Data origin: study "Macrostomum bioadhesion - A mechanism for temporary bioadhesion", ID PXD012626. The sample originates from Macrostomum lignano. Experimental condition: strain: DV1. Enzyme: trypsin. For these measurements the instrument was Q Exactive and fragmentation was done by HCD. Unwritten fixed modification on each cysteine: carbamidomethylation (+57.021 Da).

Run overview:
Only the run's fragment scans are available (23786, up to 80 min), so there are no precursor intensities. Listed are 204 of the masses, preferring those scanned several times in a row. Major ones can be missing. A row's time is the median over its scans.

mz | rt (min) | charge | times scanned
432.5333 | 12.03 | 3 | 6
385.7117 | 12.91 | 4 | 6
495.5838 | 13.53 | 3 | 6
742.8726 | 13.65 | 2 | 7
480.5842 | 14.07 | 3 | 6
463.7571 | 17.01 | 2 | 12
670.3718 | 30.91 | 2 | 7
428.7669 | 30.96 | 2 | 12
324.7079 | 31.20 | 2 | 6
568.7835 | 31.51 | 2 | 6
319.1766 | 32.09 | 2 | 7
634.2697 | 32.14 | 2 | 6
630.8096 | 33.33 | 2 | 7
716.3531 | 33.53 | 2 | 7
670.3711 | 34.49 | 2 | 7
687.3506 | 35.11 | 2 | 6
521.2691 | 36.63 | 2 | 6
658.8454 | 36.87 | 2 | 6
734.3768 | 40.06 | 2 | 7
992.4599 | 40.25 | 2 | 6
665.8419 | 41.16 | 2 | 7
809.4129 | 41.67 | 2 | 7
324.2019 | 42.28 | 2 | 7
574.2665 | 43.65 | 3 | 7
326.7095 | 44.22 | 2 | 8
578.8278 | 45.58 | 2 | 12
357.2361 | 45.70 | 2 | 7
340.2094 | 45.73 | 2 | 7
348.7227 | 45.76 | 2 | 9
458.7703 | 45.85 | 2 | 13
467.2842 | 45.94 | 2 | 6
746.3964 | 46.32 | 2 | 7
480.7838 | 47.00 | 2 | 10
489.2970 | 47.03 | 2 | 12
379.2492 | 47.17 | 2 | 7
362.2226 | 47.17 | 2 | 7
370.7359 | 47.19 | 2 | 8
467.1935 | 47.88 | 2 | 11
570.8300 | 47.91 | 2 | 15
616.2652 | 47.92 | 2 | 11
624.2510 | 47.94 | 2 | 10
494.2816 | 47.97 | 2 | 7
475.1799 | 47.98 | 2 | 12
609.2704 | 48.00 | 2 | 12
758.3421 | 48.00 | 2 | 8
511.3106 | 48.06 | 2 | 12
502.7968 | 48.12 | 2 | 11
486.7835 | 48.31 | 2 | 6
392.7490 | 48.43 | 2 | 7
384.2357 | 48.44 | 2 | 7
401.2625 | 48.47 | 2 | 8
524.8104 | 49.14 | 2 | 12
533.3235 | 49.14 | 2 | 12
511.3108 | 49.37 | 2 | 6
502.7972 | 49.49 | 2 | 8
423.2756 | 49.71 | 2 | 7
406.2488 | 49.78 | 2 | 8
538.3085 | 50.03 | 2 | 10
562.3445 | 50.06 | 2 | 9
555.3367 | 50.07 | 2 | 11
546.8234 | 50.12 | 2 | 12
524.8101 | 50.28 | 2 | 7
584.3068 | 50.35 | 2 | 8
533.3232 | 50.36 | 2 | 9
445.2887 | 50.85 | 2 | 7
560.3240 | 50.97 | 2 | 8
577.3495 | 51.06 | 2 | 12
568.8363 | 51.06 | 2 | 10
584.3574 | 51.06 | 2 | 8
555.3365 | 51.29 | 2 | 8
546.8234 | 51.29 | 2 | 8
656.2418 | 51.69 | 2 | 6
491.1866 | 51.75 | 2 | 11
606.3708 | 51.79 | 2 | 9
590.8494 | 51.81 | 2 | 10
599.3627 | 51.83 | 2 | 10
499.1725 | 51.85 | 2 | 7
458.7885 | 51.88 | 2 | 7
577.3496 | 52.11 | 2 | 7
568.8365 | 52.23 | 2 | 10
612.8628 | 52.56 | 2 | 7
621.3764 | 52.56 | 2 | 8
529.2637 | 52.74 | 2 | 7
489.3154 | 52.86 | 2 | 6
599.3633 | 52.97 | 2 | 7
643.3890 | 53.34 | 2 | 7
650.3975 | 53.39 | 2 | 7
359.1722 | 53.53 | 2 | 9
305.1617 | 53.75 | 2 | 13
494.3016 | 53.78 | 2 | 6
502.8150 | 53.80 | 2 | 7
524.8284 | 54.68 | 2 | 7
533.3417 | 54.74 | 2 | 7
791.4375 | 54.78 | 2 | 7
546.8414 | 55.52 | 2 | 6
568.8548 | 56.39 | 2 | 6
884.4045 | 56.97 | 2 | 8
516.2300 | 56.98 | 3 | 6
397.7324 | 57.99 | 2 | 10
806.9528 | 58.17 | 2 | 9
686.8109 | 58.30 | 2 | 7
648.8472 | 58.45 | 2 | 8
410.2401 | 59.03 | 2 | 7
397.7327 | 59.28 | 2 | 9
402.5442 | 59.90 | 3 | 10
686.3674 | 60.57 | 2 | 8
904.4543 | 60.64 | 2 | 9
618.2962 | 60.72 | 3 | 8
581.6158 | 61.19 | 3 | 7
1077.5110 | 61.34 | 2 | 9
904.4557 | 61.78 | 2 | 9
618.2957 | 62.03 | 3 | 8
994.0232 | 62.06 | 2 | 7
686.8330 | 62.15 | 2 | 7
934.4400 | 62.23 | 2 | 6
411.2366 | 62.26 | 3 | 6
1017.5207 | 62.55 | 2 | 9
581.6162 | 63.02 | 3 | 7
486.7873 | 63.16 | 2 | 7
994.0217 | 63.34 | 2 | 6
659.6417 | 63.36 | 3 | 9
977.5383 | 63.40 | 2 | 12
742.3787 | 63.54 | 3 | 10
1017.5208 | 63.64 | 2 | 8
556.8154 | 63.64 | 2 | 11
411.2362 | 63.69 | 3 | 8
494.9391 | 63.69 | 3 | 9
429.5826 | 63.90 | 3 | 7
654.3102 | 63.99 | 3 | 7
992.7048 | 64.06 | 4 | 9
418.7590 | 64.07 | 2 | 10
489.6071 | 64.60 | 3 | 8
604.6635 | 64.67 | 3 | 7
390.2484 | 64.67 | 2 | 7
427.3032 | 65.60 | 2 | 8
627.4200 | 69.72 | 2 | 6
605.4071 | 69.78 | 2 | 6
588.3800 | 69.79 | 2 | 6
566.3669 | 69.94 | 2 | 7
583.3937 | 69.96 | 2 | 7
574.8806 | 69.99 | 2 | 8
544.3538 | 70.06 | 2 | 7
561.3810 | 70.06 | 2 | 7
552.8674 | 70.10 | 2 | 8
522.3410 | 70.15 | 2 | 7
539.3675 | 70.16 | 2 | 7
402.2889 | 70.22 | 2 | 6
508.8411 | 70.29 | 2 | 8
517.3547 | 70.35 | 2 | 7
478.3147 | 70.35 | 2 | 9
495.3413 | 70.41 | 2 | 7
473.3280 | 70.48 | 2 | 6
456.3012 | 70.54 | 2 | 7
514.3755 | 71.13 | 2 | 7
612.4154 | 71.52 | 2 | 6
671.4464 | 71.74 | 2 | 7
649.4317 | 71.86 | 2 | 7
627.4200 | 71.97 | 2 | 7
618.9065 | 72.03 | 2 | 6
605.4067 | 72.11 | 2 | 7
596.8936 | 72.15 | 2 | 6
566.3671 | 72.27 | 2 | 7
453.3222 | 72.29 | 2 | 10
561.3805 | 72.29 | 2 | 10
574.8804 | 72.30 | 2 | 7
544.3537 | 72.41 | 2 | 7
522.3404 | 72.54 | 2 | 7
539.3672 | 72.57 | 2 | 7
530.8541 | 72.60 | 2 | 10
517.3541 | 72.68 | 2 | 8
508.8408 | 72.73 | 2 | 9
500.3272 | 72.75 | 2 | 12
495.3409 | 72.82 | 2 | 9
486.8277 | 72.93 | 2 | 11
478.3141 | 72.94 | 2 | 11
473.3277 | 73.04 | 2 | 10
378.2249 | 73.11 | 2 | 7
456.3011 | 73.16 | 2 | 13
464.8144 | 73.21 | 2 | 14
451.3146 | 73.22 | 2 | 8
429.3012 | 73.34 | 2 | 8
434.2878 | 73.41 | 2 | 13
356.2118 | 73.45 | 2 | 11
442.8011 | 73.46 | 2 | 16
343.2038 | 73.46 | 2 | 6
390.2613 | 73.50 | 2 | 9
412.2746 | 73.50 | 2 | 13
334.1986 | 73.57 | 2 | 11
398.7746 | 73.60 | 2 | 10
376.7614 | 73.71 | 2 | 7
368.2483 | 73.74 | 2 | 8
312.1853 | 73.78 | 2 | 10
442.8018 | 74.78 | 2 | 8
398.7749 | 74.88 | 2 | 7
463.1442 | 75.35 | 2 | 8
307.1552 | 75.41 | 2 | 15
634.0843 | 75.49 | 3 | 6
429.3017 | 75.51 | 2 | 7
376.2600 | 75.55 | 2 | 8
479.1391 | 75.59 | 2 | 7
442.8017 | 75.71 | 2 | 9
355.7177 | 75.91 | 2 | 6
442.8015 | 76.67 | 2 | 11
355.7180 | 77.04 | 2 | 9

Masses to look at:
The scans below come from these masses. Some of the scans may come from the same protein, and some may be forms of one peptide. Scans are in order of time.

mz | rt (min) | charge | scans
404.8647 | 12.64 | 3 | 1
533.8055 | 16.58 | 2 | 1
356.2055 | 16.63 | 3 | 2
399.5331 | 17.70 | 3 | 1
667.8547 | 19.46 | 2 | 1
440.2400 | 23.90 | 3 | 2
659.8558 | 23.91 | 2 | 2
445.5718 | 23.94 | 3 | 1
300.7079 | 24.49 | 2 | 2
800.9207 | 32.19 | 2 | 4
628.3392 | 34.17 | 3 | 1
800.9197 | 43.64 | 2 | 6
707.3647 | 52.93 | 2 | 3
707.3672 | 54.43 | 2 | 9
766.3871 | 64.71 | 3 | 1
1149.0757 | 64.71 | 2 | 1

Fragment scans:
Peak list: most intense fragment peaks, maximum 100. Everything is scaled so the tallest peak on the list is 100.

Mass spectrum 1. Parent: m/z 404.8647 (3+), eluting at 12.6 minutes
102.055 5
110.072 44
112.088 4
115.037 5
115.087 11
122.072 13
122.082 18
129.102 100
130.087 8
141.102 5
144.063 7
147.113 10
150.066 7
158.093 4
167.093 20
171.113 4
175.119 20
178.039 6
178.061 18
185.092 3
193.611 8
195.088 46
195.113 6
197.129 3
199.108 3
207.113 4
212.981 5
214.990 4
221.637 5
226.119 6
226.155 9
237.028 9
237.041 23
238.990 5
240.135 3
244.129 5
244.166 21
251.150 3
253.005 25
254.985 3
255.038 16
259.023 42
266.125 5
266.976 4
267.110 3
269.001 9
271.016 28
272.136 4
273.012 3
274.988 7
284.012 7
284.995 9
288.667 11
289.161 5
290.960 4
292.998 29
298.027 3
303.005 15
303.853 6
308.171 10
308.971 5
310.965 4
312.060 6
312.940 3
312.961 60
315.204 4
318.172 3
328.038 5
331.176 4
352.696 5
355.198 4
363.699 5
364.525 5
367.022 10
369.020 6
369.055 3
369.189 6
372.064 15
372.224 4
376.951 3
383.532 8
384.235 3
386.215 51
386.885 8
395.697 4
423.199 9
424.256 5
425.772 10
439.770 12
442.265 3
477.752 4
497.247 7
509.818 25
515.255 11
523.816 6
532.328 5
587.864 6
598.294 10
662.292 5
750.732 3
Top hit: GHLDKM[Oxidation]EPNR - almost certain
Identified fragments: 102.055 [immonium E], 110.072 [immonium H], 112.088 [immonium R-NH3], 158.093 [y1-NH3], 167.093 [a2], 175.119 [y1], 193.611 [y3²⁺], 195.088 [b2], 272.136 [y2-NH3], 289.161 [y2], 308.171 [b3], 363.699 [y6-CH4SO²⁺], 369.189 [y3-NH3], 383.532 [precursor-CH4SO³⁺], 386.215 [y3], 395.697 [y6²⁺], 423.199 [b4], 497.247 [y4-H2O], 515.255 [y4], 598.294 [y5-CH4SO], 662.292 [y5]

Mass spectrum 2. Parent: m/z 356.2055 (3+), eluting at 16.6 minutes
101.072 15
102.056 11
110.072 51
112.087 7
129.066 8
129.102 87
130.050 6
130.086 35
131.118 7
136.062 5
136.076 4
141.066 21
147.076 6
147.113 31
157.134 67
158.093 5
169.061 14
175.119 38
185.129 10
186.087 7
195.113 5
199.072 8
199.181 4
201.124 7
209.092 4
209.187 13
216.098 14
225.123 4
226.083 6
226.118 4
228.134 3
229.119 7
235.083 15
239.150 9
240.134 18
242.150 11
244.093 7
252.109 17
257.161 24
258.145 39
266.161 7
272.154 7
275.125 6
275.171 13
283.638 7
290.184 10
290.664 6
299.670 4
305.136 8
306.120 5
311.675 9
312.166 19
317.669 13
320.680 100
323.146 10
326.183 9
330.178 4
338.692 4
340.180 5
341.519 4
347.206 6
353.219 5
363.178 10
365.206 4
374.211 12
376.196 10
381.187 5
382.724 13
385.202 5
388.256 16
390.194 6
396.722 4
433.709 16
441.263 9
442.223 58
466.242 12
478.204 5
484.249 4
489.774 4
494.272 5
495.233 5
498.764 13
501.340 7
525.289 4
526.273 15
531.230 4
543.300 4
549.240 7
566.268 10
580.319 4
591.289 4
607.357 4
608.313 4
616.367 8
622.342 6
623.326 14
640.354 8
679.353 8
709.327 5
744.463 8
Top hit: ANHKDLLQK - almost certain
Identified fragments: 101.072 [immonium Q], 110.072 [immonium H], 129.102 [y1-H2O], 130.086 [y1-NH3], 147.113 [y1], 158.093 [a2], 169.061 [b2-NH3], 186.087 [b2], 257.161 [y2-H2O], 258.145 [y2-NH3], 275.125 [b5-NH3²⁺], 275.171 [y2], 283.638 [b5²⁺], 305.136 [b3-H2O], 306.120 [b3-NH3], 323.146 [b3], 340.180 [b6²⁺], 381.187 [internal HKD], 388.256 [y3], 396.722 [b7²⁺], 441.263 [y7²⁺], 489.774 [y8-NH3²⁺], 494.272 [internal HKDL], 495.233 [internal NHKD], 501.340 [y4], 549.240 [b5-NH3], 566.268 [b5], 616.367 [y5], 679.353 [b6], 744.463 [y6]

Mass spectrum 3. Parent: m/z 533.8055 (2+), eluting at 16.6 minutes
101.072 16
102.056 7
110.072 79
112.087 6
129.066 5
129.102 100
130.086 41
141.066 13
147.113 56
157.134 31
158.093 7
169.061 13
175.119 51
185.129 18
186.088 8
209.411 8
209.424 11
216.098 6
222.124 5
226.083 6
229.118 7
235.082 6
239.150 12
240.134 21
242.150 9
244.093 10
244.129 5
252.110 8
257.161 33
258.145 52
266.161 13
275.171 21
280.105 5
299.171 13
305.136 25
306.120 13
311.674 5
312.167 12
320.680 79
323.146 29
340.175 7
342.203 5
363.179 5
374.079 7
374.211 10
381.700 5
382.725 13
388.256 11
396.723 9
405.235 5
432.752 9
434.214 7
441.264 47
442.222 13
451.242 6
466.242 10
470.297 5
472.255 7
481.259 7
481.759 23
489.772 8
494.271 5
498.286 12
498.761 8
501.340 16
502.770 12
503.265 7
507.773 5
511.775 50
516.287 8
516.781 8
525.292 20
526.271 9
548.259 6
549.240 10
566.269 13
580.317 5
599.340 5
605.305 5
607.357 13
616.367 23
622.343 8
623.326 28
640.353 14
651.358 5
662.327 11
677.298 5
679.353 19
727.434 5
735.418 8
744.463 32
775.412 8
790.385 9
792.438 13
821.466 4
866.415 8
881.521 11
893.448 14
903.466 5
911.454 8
The same neutral mass as scan 2, in a different charge state and at about the same time. The peaks in common include scan 2's b7²⁺, y1, y2, y3, y4, y5, y6 and y7²⁺.
Top hit: ANHKDLLQK - almost certain
Identified fragments: 101.072 [immonium Q], 110.072 [immonium H], 129.102 [y1-H2O], 130.086 [y1-NH3], 147.113 [y1], 158.093 [a2], 169.061 [b2-NH3], 186.088 [b2], 229.118 [internal DL], 242.150 [internal LQ], 244.129 [internal KD], 252.110 [internal NH], 257.161 [y2-H2O], 258.145 [y2-NH3], 266.161 [internal HK], 275.171 [y2], 305.136 [b3-H2O], 306.120 [b3-NH3], 323.146 [b3], 342.203 [internal DLL], 388.256 [y3], 396.723 [b7²⁺], 432.752 [y7-NH3²⁺], 434.214 [b4-NH3], 441.264 [y7²⁺], 451.242 [b4], 470.297 [internal KDLL], 489.772 [y8-NH3²⁺], 494.271 [internal HKDL], 498.286 [y8²⁺], 501.340 [y4], 525.292 [precursor-NH3²⁺], 548.259 [b5-H2O], 549.240 [b5-NH3], 566.269 [b5], 599.340 [y5-NH3], 616.367 [y5], 651.358 [a6], 662.327 [b6-NH3], 679.353 [b6], 727.434 [y6-NH3], 744.463 [y6], 775.412 [b7-NH3], 792.438 [b7], 881.521 [y7], 903.466 [b8-NH3]

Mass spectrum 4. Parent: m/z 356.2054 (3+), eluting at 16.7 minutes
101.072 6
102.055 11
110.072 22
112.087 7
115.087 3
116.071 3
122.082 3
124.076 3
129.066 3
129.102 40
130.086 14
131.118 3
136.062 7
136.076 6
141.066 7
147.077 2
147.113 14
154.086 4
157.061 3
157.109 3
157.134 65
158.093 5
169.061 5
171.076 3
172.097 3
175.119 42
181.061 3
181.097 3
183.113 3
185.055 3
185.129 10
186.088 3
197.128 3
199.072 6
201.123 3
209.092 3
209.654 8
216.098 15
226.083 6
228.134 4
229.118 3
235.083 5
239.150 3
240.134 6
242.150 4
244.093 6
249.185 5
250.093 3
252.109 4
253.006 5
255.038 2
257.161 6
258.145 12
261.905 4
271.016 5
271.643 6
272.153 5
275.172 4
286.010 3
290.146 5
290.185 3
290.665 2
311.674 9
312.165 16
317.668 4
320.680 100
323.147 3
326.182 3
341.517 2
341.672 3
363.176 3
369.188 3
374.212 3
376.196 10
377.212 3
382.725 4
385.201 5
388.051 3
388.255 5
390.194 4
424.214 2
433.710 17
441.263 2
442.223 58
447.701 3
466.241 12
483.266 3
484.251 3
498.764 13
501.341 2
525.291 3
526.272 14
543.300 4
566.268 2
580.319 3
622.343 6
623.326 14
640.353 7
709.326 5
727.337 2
The same precursor as scan 2 and at about the same time. Recurring here: that scan's b2, b3, b5, y1, y2, y3, y4 and y7²⁺.
Top hit: ANHKDLLQK - highly likely
Identified fragments: 101.072 [immonium Q], 110.072 [immonium H], 129.102 [y1-H2O], 130.086 [y1-NH3], 147.113 [y1], 158.093 [a2], 169.061 [b2-NH3], 186.088 [b2], 257.161 [y2-H2O], 258.145 [y2-NH3], 275.172 [y2], 323.147 [b3], 388.255 [y3], 441.263 [y7²⁺], 501.341 [y4], 566.268 [b5]

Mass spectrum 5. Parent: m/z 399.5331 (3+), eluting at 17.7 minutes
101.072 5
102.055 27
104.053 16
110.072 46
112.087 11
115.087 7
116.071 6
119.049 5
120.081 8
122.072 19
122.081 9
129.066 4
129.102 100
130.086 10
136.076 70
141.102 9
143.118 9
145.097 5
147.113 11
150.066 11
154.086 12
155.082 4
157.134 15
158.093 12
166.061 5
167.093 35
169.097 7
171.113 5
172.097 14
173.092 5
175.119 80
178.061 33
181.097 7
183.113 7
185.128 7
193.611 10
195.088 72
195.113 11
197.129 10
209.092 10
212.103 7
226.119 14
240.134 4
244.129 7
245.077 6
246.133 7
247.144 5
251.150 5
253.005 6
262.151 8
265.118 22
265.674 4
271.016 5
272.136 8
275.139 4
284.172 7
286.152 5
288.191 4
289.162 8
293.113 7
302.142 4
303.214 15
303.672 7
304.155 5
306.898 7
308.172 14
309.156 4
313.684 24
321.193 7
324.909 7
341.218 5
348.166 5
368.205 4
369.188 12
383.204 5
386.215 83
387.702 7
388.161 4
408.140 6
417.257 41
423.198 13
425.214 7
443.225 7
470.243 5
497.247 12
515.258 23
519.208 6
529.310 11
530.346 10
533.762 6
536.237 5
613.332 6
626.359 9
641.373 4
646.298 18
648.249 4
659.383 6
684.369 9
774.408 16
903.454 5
Against scan 1, this peptide measures about 15.99 Da lighter. The peaks in common include that scan's b2, b3, b4, y1, y2, y3, y3²⁺ and y4. Moved by the same mass, divided by the ion's charge: scan 1's y5 to 646.298, y6²⁺ to 387.702.
Top hit: GHLDKMEPNR - almost certain
Identified fragments: 102.055 [immonium E], 104.053 [immonium M], 110.072 [immonium H], 112.087 [immonium R-NH3], 158.093 [y1-NH3], 167.093 [a2], 175.119 [y1], 193.611 [y3²⁺], 195.088 [b2], 212.103 [b4²⁺], 272.136 [y2-NH3], 289.162 [y2], 308.172 [b3], 368.205 [y3-H2O], 369.188 [y3-NH3], 386.215 [y3], 387.702 [y6²⁺], 423.198 [b4], 497.247 [y4-H2O], 515.258 [y4], 646.298 [y5]
Likely co-fragmented peptide: KYEDEINKR (3+), giving 303.214 [y2], 417.257 [y3], 536.237 [b4], 659.383 [y5], 774.408 [y6], 903.454 [y7]

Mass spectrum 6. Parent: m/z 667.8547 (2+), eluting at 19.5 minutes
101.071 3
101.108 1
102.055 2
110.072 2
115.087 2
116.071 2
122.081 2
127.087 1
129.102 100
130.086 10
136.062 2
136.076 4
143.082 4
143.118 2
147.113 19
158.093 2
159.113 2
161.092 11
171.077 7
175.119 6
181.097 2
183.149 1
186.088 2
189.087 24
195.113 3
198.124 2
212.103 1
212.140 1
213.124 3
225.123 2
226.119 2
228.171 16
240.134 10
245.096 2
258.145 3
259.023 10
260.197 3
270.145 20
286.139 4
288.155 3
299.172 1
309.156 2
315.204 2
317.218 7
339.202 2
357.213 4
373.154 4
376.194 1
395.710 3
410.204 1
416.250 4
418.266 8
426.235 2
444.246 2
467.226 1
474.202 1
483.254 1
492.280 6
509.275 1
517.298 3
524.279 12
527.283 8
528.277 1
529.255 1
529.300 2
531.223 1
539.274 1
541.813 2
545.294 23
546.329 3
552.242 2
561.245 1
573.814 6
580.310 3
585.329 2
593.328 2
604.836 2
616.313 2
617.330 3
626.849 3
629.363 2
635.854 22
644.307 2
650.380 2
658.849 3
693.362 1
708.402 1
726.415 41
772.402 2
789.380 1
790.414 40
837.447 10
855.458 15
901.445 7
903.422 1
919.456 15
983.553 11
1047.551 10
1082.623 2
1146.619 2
Top hit: TSVKEPM[Oxidation]QTGIK - almost certain
Identified fragments: 101.071 [immonium Q], 101.108 [immonium K], 102.055 [immonium E], 129.102 [y1-H2O], 130.086 [y1-NH3], 147.113 [y1], 161.092 [a2], 171.077 [b2-H2O], 189.087 [b2], 228.171 [internal VK], 240.134 [internal KE-H2O], 245.096 [internal PM[Oxidation]], 258.145 [internal KE], 260.197 [y2], 270.145 [b3-H2O], 288.155 [b3], 315.204 [internal SVK], 317.218 [y3], 339.202 [internal VKE-H2O], 357.213 [internal VKE], 373.154 [internal PM[Oxidation]Q], 395.710 [y7²⁺], 416.250 [b4], 418.266 [y4], 444.246 [internal SVKE], 474.202 [internal PM[Oxidation]QT], 492.280 [y9-CH4SO²⁺], 517.298 [a5], 524.279 [y9²⁺], 527.283 [b5-H2O], 529.255 [b10-H2O²⁺], 529.300 [y5-NH3], 531.223 [internal PM[Oxidation]QTG], 541.813 [y10-CH4SO²⁺], 545.294 [b5], 546.329 [y5], 573.814 [y10²⁺], 585.329 [y11-CH4SO²⁺], 617.330 [y11²⁺], 629.363 [y6-CH4SO], 635.854 [precursor-CH4SO²⁺], 644.307 [internal PM[Oxidation]QTGI], 658.849 [precursor-H2O²⁺], 693.362 [y6], 726.415 [y7-CH4SO], 772.402 [y7-H2O], 789.380 [b7], 790.414 [y7], 855.458 [y8-CH4SO], 901.445 [y8-H2O], 919.456 [y8], 983.553 [y9-CH4SO], 1047.551 [y9], 1082.623 [y10-CH4SO], 1146.619 [y10]

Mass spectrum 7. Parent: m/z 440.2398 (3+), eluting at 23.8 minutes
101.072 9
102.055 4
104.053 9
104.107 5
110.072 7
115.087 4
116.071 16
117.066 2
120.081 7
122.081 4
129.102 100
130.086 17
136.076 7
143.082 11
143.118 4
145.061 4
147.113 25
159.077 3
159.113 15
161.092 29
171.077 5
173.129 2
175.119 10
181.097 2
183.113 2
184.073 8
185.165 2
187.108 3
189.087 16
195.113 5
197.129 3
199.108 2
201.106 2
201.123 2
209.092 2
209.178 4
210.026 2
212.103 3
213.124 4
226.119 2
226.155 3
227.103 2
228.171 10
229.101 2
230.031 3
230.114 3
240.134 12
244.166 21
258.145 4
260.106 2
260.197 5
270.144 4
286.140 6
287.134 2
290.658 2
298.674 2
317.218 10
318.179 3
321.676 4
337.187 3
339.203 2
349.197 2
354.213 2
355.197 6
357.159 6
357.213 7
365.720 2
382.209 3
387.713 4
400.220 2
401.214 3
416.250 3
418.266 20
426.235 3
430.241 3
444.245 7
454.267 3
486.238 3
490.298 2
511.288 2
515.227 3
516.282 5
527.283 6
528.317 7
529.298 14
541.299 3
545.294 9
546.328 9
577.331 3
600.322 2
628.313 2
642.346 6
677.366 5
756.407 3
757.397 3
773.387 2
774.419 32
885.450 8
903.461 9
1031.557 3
Relative to scan 6, the neutral mass is about 16.00 Da lighter. Recurring here: scan 6's b2, b4, b5, y1, y2, y3, y4 and y5. Moved by the same mass, divided by the ion's charge: that scan's b7 to 773.387, y6 to 677.366, y7 to 774.419, y7²⁺ to 387.713, y8 to 903.461.
Top hit: TSVKEPMQTGIK - almost certain
Identified fragments: 101.072 [immonium Q], 102.055 [immonium E], 104.053 [immonium M], 129.102 [y1-H2O], 130.086 [y1-NH3], 147.113 [y1], 159.077 [internal TG], 159.113 [y3²⁺], 161.092 [a2], 171.077 [b2-H2O], 187.108 [internal SV], 189.087 [b2], 199.108 [internal EP-CO], 201.106 [internal PM-CO], 201.123 [y4-NH3²⁺], 209.092 [internal EP-H2O], 212.103 [internal QT-H2O], 227.103 [internal EP], 228.171 [internal VK], 229.101 [internal PM], 230.114 [internal QT], 240.134 [internal KE-H2O], 258.145 [internal KE], 260.106 [internal MQ], 260.197 [y2], 270.144 [b3-H2O], 287.134 [internal QTG], 317.218 [y3], 321.676 [b6²⁺], 337.187 [internal KEP-H2O], 339.203 [internal VKE-H2O], 355.197 [internal KEP], 357.159 [internal PMQ], 357.213 [internal VKE], 387.713 [y7²⁺], 400.220 [internal QTGI], 416.250 [b4], 418.266 [y4], 444.245 [internal SVKE], 454.267 [internal VKEP], 486.238 [internal KEPM], 515.227 [internal PMQTG], 516.282 [y9²⁺], 527.283 [b5-H2O], 528.317 [y5-H2O], 529.298 [y5-NH3], 545.294 [b5], 546.328 [y5], 600.322 [y11-H2O²⁺], 628.313 [internal PMQTGI], 642.346 [b6], 677.366 [y6], 756.407 [y7-H2O], 757.397 [y7-NH3], 773.387 [b7], 774.419 [y7], 885.450 [y8-H2O], 903.461 [y8], 1031.557 [y9]

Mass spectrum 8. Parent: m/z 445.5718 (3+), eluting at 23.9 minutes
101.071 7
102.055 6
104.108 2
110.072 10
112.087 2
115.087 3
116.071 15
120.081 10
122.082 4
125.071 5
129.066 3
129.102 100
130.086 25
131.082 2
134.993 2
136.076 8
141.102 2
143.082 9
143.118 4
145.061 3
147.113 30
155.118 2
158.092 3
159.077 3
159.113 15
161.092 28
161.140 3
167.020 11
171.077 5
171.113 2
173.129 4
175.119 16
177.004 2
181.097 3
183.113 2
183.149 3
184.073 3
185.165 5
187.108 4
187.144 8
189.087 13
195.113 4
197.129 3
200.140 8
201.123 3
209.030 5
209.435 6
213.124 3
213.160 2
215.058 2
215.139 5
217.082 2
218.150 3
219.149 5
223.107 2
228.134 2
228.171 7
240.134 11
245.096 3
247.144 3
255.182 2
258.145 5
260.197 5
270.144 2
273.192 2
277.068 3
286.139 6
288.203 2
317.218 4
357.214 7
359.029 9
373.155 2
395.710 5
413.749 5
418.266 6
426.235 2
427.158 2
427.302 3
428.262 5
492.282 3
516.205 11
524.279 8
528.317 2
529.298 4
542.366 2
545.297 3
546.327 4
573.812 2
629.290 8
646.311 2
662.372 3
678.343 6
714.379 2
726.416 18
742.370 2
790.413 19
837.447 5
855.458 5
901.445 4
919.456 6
The same neutral mass as scan 6, at another charge, but 4 min later. The peaks in common include scan 6's y3, y4, y5, y7, y7²⁺, y8, y9²⁺ and y10²⁺.
Top hit: TSVKEPM[Oxidation]QTGIK - almost certain
Identified fragments: 101.071 [immonium Q], 102.055 [immonium E], 129.102 [y1-H2O], 130.086 [y1-NH3], 147.113 [y1], 159.113 [y3²⁺], 161.092 [a2], 171.077 [b2-H2O], 189.087 [b2], 201.123 [y4-NH3²⁺], 260.197 [y2], 270.144 [b3-H2O], 317.218 [y3], 357.214 [internal VKE], 373.155 [internal PM[Oxidation]Q], 395.710 [y7²⁺], 418.266 [y4], 492.282 [y9-CH4SO²⁺], 524.279 [y9²⁺], 528.317 [y5-H2O], 529.298 [y5-NH3], 545.297 [b5], 546.327 [y5], 573.812 [y10²⁺], 726.416 [y7-CH4SO], 790.413 [y7], 855.458 [y8-CH4SO], 901.445 [y8-H2O], 919.456 [y8]

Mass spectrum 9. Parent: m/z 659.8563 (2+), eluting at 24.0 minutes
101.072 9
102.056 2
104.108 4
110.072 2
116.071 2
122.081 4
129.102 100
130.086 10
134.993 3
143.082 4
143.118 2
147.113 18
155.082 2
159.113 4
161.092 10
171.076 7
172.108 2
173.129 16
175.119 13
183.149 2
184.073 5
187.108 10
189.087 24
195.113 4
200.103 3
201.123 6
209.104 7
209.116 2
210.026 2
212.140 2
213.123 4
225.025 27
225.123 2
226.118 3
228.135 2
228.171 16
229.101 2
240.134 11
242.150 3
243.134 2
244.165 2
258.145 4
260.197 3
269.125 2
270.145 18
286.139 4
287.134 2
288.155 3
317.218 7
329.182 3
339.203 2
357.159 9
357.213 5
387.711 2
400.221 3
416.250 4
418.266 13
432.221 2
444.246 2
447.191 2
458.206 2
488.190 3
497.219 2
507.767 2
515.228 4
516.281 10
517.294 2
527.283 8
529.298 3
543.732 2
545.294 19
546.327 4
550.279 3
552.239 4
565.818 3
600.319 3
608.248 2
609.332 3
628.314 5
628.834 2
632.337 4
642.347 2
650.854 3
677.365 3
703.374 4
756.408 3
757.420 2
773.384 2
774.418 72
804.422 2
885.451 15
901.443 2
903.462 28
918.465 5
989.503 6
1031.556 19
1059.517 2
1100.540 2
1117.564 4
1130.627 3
The same neutral mass as scan 7, at another charge and at about the same time. Recurring here: that scan's y4, y5, y6, y7, y7²⁺, y8, y9 and y9²⁺.
Top hit: TSVKEPMQTGIK - almost certain
Identified fragments: 101.072 [immonium Q], 102.056 [immonium E], 129.102 [y1-H2O], 130.086 [y1-NH3], 147.113 [y1], 159.113 [internal SV-CO], 161.092 [a2], 171.076 [b2-H2O], 187.108 [internal SV], 189.087 [b2], 228.171 [internal VK], 229.101 [internal PM], 240.134 [internal KE-H2O], 258.145 [internal KE], 260.197 [y2], 269.125 [internal QTG-H2O], 270.145 [b3-H2O], 287.134 [internal QTG], 288.155 [b3], 317.218 [y3], 339.203 [internal VKE-H2O], 357.159 [internal PMQ], 357.213 [internal VKE], 387.711 [y7²⁺], 416.250 [b4], 418.266 [y4], 444.246 [internal SVKE], 458.206 [internal PMQT], 507.767 [y9-NH3²⁺], 515.228 [internal PMQTG], 516.281 [y9²⁺], 517.294 [a5], 527.283 [b5-H2O], 529.298 [y5-NH3], 545.294 [b5], 546.327 [y5], 565.818 [y10²⁺], 609.332 [y11²⁺], 628.314 [internal PMQTGI], 642.347 [b6], 650.854 [precursor-H2O²⁺], 677.365 [y6], 756.408 [y7-H2O], 773.384 [b7], 774.418 [y7], 885.451 [y8-H2O], 901.443 [b8], 903.462 [y8], 1031.556 [y9], 1059.517 [b10], 1130.627 [y10]
Likely co-fragmented peptide: TVQANTASLQER (2+), giving 175.119 [y1], 201.123 [b2], 329.182 [b3], 400.221 [b4], 432.221 [y3], 632.337 [y5], 703.374 [y6], 804.422 [y7], 918.465 [y8], 989.503 [y9], 1117.564 [y10]

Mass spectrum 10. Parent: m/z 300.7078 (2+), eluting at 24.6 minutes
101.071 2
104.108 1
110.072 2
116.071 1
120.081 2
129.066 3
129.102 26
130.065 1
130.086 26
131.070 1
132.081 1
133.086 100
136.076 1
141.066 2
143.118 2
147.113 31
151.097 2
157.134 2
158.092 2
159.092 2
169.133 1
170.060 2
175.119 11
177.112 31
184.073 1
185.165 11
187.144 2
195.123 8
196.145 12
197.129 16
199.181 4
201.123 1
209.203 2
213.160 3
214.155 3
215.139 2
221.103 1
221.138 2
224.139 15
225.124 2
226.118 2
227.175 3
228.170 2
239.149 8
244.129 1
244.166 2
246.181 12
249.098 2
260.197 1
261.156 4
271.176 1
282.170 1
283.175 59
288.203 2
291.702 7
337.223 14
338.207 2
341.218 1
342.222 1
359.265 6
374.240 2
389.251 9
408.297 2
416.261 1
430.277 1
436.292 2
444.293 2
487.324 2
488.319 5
Top hit: no peptide assigned

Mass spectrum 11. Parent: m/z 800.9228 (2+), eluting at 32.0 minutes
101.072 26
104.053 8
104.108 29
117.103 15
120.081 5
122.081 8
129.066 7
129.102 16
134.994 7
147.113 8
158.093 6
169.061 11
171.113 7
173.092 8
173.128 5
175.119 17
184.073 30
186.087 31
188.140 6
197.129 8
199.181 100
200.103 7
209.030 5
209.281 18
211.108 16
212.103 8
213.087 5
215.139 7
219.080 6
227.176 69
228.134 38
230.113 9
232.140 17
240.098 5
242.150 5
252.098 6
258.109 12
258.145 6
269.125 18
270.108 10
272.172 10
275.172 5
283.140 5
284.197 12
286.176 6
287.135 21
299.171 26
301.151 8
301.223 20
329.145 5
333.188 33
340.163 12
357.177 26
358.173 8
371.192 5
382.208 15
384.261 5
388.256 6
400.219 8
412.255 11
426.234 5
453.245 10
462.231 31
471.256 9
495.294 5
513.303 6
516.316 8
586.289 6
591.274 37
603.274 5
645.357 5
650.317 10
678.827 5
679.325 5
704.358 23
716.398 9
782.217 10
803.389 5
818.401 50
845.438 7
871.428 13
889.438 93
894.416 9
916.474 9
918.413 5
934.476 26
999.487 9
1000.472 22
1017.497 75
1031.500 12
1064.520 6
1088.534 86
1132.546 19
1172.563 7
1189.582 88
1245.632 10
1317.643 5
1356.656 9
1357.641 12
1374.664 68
Top hit: ILGQTAQANLEETGR - almost certain
Identified fragments: 101.072 [immonium Q], 158.093 [y1-NH3], 171.113 [internal LG], 173.092 [internal TA], 175.119 [y1], 186.087 [internal GQ], 199.181 [a2], 200.103 [internal AQ], 212.103 [internal QT-H2O], 227.176 [b2], 228.134 [internal NL], 230.113 [internal QT], 232.140 [y2], 269.125 [internal GQT-H2O], 283.140 [internal QTA-H2O], 284.197 [b3], 287.135 [internal GQT], 299.171 [internal LGQ], 301.151 [internal QTA], 333.188 [y3], 357.177 [internal NLE], 358.173 [internal GQTA], 384.261 [a4], 400.219 [internal LGQT], 412.255 [b4], 462.231 [y4], 495.294 [b5-H2O], 513.303 [b5], 586.289 [y11-H2O²⁺], 591.274 [y5], 650.317 [y12-H2O²⁺], 678.827 [y13-H2O²⁺], 679.325 [y13-NH3²⁺], 704.358 [y6], 818.401 [y7], 871.428 [y8-H2O], 889.438 [y8], 999.487 [y9-H2O], 1000.472 [y9-NH3], 1017.497 [y9], 1088.534 [y10], 1172.563 [y11-NH3], 1189.582 [y11], 1317.643 [y12], 1356.656 [y13-H2O], 1357.641 [y13-NH3], 1374.664 [y13]

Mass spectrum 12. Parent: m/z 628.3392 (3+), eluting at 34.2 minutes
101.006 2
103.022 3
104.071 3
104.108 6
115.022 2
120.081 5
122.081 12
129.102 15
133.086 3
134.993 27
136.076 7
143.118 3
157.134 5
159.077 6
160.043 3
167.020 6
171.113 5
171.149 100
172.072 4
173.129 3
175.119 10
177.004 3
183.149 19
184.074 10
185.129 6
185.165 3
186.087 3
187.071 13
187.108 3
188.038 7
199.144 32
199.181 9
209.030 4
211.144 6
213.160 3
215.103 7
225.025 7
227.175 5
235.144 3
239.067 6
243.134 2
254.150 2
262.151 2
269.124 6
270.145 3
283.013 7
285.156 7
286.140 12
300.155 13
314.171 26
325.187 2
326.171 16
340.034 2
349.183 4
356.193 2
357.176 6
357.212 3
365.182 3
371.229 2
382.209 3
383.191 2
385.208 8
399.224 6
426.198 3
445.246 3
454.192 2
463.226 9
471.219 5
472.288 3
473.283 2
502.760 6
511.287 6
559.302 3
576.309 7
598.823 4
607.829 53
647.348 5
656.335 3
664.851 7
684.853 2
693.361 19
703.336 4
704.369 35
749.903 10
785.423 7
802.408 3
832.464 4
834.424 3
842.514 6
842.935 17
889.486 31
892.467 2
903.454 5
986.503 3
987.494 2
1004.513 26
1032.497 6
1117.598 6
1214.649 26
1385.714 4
Top hit: VVDALGNPIDGKGAINSSR - almost certain
Identified fragments: 143.118 [internal LG-CO], 157.134 [internal AL-CO], 159.077 [internal DA-CO], 171.113 [internal LG], 171.149 [a2], 172.072 [internal GN], 175.119 [y1], 183.149 [internal PI-CO], 185.129 [internal AL], 187.071 [internal DA], 187.108 [internal VD-CO], 199.144 [b2], 211.144 [internal PI], 215.103 [internal VD], 262.151 [y2], 269.124 [internal GNP], 285.156 [internal LGN], 286.140 [internal VDA], 300.155 [internal DAL], 314.171 [b3], 325.187 [internal NPI], 326.171 [internal PID], 349.183 [y3], 356.193 [internal ALGN], 357.176 [internal DALG], 357.212 [a4], 382.209 [internal LGNP], 383.191 [internal PIDG], 385.208 [b4], 399.224 [internal VDAL], 445.246 [y9²⁺], 463.226 [y4], 502.760 [y10²⁺], 511.287 [internal PIDGK], 559.302 [y11²⁺], 576.309 [y5], 598.823 [y12-H2O²⁺], 607.829 [y12²⁺], 647.348 [y6], 656.335 [y13-NH3²⁺], 664.851 [y13²⁺], 684.853 [y14-NH3²⁺], 693.361 [y14²⁺], 704.369 [y7], 749.903 [y15²⁺], 785.423 [y16²⁺], 832.464 [y8], 834.424 [y17-NH3²⁺], 842.935 [y17²⁺], 889.486 [y9], 892.467 [y18²⁺], 986.503 [y10-H2O], 987.494 [y10-NH3], 1004.513 [y10], 1117.598 [y11], 1214.649 [y12], 1385.714 [y14]

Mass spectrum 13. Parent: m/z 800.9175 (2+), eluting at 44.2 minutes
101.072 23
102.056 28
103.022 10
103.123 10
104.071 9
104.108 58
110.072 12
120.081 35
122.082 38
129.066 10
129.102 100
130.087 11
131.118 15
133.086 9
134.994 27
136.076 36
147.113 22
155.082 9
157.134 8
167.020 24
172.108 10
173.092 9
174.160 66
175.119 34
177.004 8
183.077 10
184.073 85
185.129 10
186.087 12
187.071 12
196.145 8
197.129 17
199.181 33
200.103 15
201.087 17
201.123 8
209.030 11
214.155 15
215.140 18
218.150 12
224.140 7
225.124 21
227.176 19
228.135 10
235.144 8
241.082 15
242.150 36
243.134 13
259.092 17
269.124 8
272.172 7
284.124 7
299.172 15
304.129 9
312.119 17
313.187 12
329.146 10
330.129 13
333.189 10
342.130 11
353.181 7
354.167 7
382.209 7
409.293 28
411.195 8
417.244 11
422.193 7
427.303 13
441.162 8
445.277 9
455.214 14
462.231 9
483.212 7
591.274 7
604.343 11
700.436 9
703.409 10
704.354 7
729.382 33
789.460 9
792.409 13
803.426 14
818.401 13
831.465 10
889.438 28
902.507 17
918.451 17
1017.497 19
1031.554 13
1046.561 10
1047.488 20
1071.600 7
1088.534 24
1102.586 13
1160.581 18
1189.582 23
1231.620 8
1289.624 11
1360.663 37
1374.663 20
Same precursor as scan 11, but 12 min later. The peaks in common include that scan's y5, y6, y7, y8, y9, y10, y11 and y13.
Top hit: ILGQTAQANLEETGR - almost certain
Identified fragments: 101.072 [immonium Q], 102.056 [immonium E], 175.119 [y1], 199.181 [a2], 227.176 [b2], 333.189 [y3], 462.231 [y4], 591.274 [y5], 704.354 [y6], 792.409 [precursor-NH3²⁺], 818.401 [y7], 889.438 [y8], 1017.497 [y9], 1088.534 [y10], 1189.582 [y11], 1374.663 [y13]
Likely co-fragmented peptide: QLEEAEAQVSQLTR (2+), giving 242.150 [b2], 604.343 [y5], 703.409 [y6], 831.465 [y7], 902.507 [y8], 1031.554 [y9], 1102.586 [y10], 1231.620 [y11], 1360.663 [y12]

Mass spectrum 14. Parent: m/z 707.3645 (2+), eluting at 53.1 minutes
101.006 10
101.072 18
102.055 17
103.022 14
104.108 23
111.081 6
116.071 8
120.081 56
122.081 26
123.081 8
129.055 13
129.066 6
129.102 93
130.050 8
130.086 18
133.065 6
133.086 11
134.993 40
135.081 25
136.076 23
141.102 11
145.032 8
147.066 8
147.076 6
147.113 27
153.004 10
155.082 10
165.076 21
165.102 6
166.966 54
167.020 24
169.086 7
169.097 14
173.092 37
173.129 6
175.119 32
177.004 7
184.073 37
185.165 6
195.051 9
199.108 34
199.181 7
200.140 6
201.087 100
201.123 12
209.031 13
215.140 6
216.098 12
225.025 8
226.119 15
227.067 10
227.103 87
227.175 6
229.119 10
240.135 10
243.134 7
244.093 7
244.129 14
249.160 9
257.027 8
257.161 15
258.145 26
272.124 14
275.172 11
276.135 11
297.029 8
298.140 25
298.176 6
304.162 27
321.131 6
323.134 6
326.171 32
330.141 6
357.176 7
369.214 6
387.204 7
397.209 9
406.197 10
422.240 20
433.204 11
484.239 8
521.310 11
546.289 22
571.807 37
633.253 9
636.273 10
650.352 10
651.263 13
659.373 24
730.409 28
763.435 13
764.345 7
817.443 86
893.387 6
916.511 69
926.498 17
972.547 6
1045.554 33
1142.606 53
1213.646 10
Top hit: AEAPEVSAILEER - almost certain
Identified fragments: 102.055 [immonium E], 173.092 [a2], 175.119 [y1], 201.087 [b2], 240.135 [internal VSA-H2O], 244.129 [a3], 258.145 [internal VSA], 272.124 [b3], 298.140 [internal EAP], 304.162 [y2], 326.171 [internal PEV], 397.209 [internal APEV], 433.204 [y3], 484.239 [internal PEVSA], 546.289 [y4], 571.807 [y10²⁺], 659.373 [y5], 730.409 [y6], 817.443 [y7], 916.511 [y8], 1045.554 [y9], 1142.606 [y10], 1213.646 [y11]

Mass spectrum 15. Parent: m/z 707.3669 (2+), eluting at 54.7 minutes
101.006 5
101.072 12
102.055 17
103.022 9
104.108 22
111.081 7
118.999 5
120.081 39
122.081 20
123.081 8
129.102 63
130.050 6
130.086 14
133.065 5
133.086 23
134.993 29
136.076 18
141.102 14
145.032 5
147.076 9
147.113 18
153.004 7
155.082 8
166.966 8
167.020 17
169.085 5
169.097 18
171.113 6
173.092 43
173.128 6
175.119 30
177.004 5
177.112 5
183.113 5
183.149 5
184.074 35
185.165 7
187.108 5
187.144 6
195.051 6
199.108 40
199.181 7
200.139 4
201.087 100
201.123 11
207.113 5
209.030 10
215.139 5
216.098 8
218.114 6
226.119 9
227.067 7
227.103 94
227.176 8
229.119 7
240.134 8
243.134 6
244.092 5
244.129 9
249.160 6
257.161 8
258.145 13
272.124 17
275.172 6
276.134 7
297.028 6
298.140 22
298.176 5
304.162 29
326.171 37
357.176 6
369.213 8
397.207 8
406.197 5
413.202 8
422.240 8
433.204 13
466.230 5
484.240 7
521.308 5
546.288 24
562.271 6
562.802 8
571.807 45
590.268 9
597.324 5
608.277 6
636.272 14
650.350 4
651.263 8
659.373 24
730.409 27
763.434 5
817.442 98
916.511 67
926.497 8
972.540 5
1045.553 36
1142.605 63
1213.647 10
Same precursor as scan 14, but 2 min later. The peaks in common include scan 14's y5, y6, y7, y8, y9, y10, y10²⁺ and y11.
Top hit: AEAPEVSAILEER - almost certain
Identified fragments: 102.055 [immonium E], 173.092 [a2], 175.119 [y1], 201.087 [b2], 240.134 [internal VSA-H2O], 244.129 [a3], 258.145 [internal VSA], 272.124 [b3], 298.140 [internal EAP], 304.162 [y2], 326.171 [internal PEV], 397.207 [internal APEV], 413.202 [internal PEVS], 433.204 [y3], 484.240 [internal PEVSA], 546.288 [y4], 562.802 [y10-H2O²⁺], 571.807 [y10²⁺], 597.324 [internal PEVSAI], 659.373 [y5], 730.409 [y6], 817.442 [y7], 916.511 [y8], 1045.553 [y9], 1142.605 [y10], 1213.647 [y11]

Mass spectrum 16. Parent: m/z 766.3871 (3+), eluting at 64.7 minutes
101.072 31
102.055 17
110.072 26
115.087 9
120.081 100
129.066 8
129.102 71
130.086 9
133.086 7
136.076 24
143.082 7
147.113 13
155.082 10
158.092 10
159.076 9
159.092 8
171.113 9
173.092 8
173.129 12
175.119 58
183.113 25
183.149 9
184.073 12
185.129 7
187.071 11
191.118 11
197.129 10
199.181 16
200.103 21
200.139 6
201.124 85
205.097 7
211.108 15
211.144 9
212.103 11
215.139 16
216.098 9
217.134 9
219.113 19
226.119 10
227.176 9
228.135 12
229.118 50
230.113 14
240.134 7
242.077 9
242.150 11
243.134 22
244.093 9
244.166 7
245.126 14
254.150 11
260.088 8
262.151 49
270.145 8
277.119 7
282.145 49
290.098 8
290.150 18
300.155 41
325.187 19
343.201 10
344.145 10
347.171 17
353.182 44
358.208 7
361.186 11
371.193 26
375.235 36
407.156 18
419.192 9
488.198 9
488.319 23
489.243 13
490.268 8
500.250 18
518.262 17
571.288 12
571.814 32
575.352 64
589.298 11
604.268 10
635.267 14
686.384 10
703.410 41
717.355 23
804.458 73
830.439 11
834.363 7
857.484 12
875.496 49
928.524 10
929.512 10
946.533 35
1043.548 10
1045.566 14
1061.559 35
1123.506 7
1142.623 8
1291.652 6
Top hit: EVAAFAQFGSDLDAATQSLLSR - almost certain
Identified fragments: 101.072 [immonium Q], 102.055 [a1], 115.087 [internal AA-CO], 120.081 [immonium F], 143.082 [internal AA], 155.082 [internal AT-H2O], 158.092 [y1-NH3], 159.076 [internal DA-CO], 171.113 [internal VA], 173.092 [internal AT], 175.119 [y1], 187.071 [internal DA], 191.118 [internal AF-CO], 199.181 [internal LL-CO], 200.103 [internal AQ], 201.124 [a2], 205.097 [internal FG], 211.108 [b2-H2O], 212.103 [internal TQ-H2O], 216.098 [internal QS], 219.113 [internal AF], 227.176 [internal LL], 229.118 [b2], 230.113 [internal TQ], 242.077 [internal GSD-H2O], 242.150 [internal VAA], 245.126 [y2-NH3], 260.088 [internal GSD], 262.151 [y2], 282.145 [b3-H2O], 290.150 [internal AAF], 300.155 [b3], 343.201 [y6-H2O²⁺], 344.145 [internal DLD], 347.171 [internal FAQ], 353.182 [b4-H2O], 358.208 [y3-NH3], 361.186 [internal AAFA], 371.193 [b4], 375.235 [y3], 407.156 [internal FGSD], 488.319 [y4], 490.268 [a5], 500.250 [b5-H2O], 518.262 [b5], 571.288 [b6-H2O], 575.352 [y5], 589.298 [b6], 686.384 [y6-NH3], 703.410 [y6], 717.355 [b7], 804.458 [y7], 857.484 [y8-H2O], 875.496 [y8], 928.524 [y9-H2O], 929.512 [y9-NH3], 946.533 [y9], 1043.548 [y10-H2O], 1061.559 [y10], 1123.506 [b11]

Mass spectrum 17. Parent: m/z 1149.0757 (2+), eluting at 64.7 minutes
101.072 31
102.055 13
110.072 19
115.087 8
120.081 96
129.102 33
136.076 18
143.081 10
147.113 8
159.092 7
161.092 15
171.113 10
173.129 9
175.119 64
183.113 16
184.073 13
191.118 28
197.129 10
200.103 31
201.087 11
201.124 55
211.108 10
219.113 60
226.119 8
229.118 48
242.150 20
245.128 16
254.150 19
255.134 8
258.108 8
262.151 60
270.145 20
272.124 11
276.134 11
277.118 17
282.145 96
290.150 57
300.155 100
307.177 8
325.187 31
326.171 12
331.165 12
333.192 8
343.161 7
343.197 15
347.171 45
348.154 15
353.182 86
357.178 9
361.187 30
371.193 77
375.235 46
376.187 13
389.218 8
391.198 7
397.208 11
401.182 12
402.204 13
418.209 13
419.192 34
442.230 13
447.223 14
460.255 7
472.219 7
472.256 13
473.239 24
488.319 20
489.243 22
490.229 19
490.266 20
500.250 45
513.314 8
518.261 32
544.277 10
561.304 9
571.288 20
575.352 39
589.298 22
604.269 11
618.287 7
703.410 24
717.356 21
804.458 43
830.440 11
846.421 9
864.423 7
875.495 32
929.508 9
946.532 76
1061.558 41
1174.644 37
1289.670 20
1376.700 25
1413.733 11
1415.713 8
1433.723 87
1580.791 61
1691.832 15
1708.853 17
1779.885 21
The same neutral mass as scan 16, in a different charge state and at about the same time. Shared peaks include that scan's y3, y4, y5, y6, y7, y8, y9 and y10.
Top hit: EVAAFAQFGSDLDAATQSLLSR - almost certain
Identified fragments: 101.072 [immonium Q], 102.055 [a1], 115.087 [internal AA-CO], 120.081 [immonium F], 143.081 [internal AA], 171.113 [internal VA], 175.119 [y1], 191.118 [internal AF-CO], 200.103 [internal AQ], 201.124 [a2], 211.108 [b2-H2O], 219.113 [internal AF], 229.118 [b2], 242.150 [internal VAA], 258.108 [internal DAA], 262.151 [y2], 276.134 [internal QF], 282.145 [b3-H2O], 290.150 [internal AAF], 300.155 [b3], 343.197 [a4], 347.171 [internal FAQ], 353.182 [b4-H2O], 361.187 [internal AAFA], 371.193 [b4], 375.235 [y3], 389.218 [internal VAAF], 418.209 [internal AFAQ], 488.319 [y4], 490.266 [a5], 500.250 [b5-H2O], 518.261 [b5], 561.304 [a6], 571.288 [b6-H2O], 575.352 [y5], 589.298 [b6], 703.410 [y6], 717.356 [b7], 804.458 [y7], 846.421 [b8-H2O], 864.423 [b8], 875.495 [y8], 929.508 [y9-NH3], 946.532 [y9], 1061.558 [y10], 1174.644 [y11], 1289.670 [y12], 1376.700 [y13], 1415.713 [y14-H2O], 1433.723 [y14], 1580.791 [y15], 1691.832 [y16-NH3], 1708.853 [y16], 1779.885 [y17]

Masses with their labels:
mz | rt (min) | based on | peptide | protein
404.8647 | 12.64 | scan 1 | GHLDKM[Oxidation]EPNR | ATP synthase subunit alpha (A0A1I8I806)
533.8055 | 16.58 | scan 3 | ANHKDLLQK | ATP synthase subunit alpha (A0A1I8I806)
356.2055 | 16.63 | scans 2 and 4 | ANHKDLLQK | ATP synthase subunit alpha (A0A1I8I806)
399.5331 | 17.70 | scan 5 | GHLDKMEPNR | ATP synthase subunit alpha (A0A1I8I806)
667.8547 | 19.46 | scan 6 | TSVKEPM[Oxidation]QTGIK | ATP synthase subunit alpha (A0A1I8I806)
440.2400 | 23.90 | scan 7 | TSVKEPMQTGIK | ATP synthase subunit alpha (A0A1I8I806)
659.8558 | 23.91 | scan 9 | TSVKEPMQTGIK | ATP synthase subunit alpha (A0A1I8I806)
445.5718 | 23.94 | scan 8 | TSVKEPM[Oxidation]QTGIK | ATP synthase subunit alpha (A0A1I8I806)
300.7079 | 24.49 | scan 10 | unlabelled | -
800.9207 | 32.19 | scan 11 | ILGQTAQANLEETGR | ATP synthase subunit alpha (A0A1I8I806)
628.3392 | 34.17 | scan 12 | VVDALGNPIDGKGAINSSR | ATP synthase subunit alpha (A0A1I8I806)
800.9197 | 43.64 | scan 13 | ILGQTAQANLEETGR | ATP synthase subunit alpha (A0A1I8I806)
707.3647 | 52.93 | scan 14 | AEAPEVSAILEER | ATP synthase subunit alpha (A0A1I8I806)
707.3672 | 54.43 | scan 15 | AEAPEVSAILEER | ATP synthase subunit alpha (A0A1I8I806)
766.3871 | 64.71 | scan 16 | EVAAFAQFGSDLDAATQSLLSR | ATP synthase subunit alpha (A0A1I8I806)
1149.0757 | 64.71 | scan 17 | EVAAFAQFGSDLDAATQSLLSR | ATP synthase subunit alpha (A0A1I8I806)

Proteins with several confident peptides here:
- Scans 1, 2, 3, 4, 5, 6, 7, 8, 9, 11, 12, 13, 14, 15, 16 and 17: 7 peptides of ATP synthase subunit alpha (A0A1I8I806). These scans cover residues 477-504, 581-599, 613-624, 872-893, 924-933 and 947-955 of its 986 residues.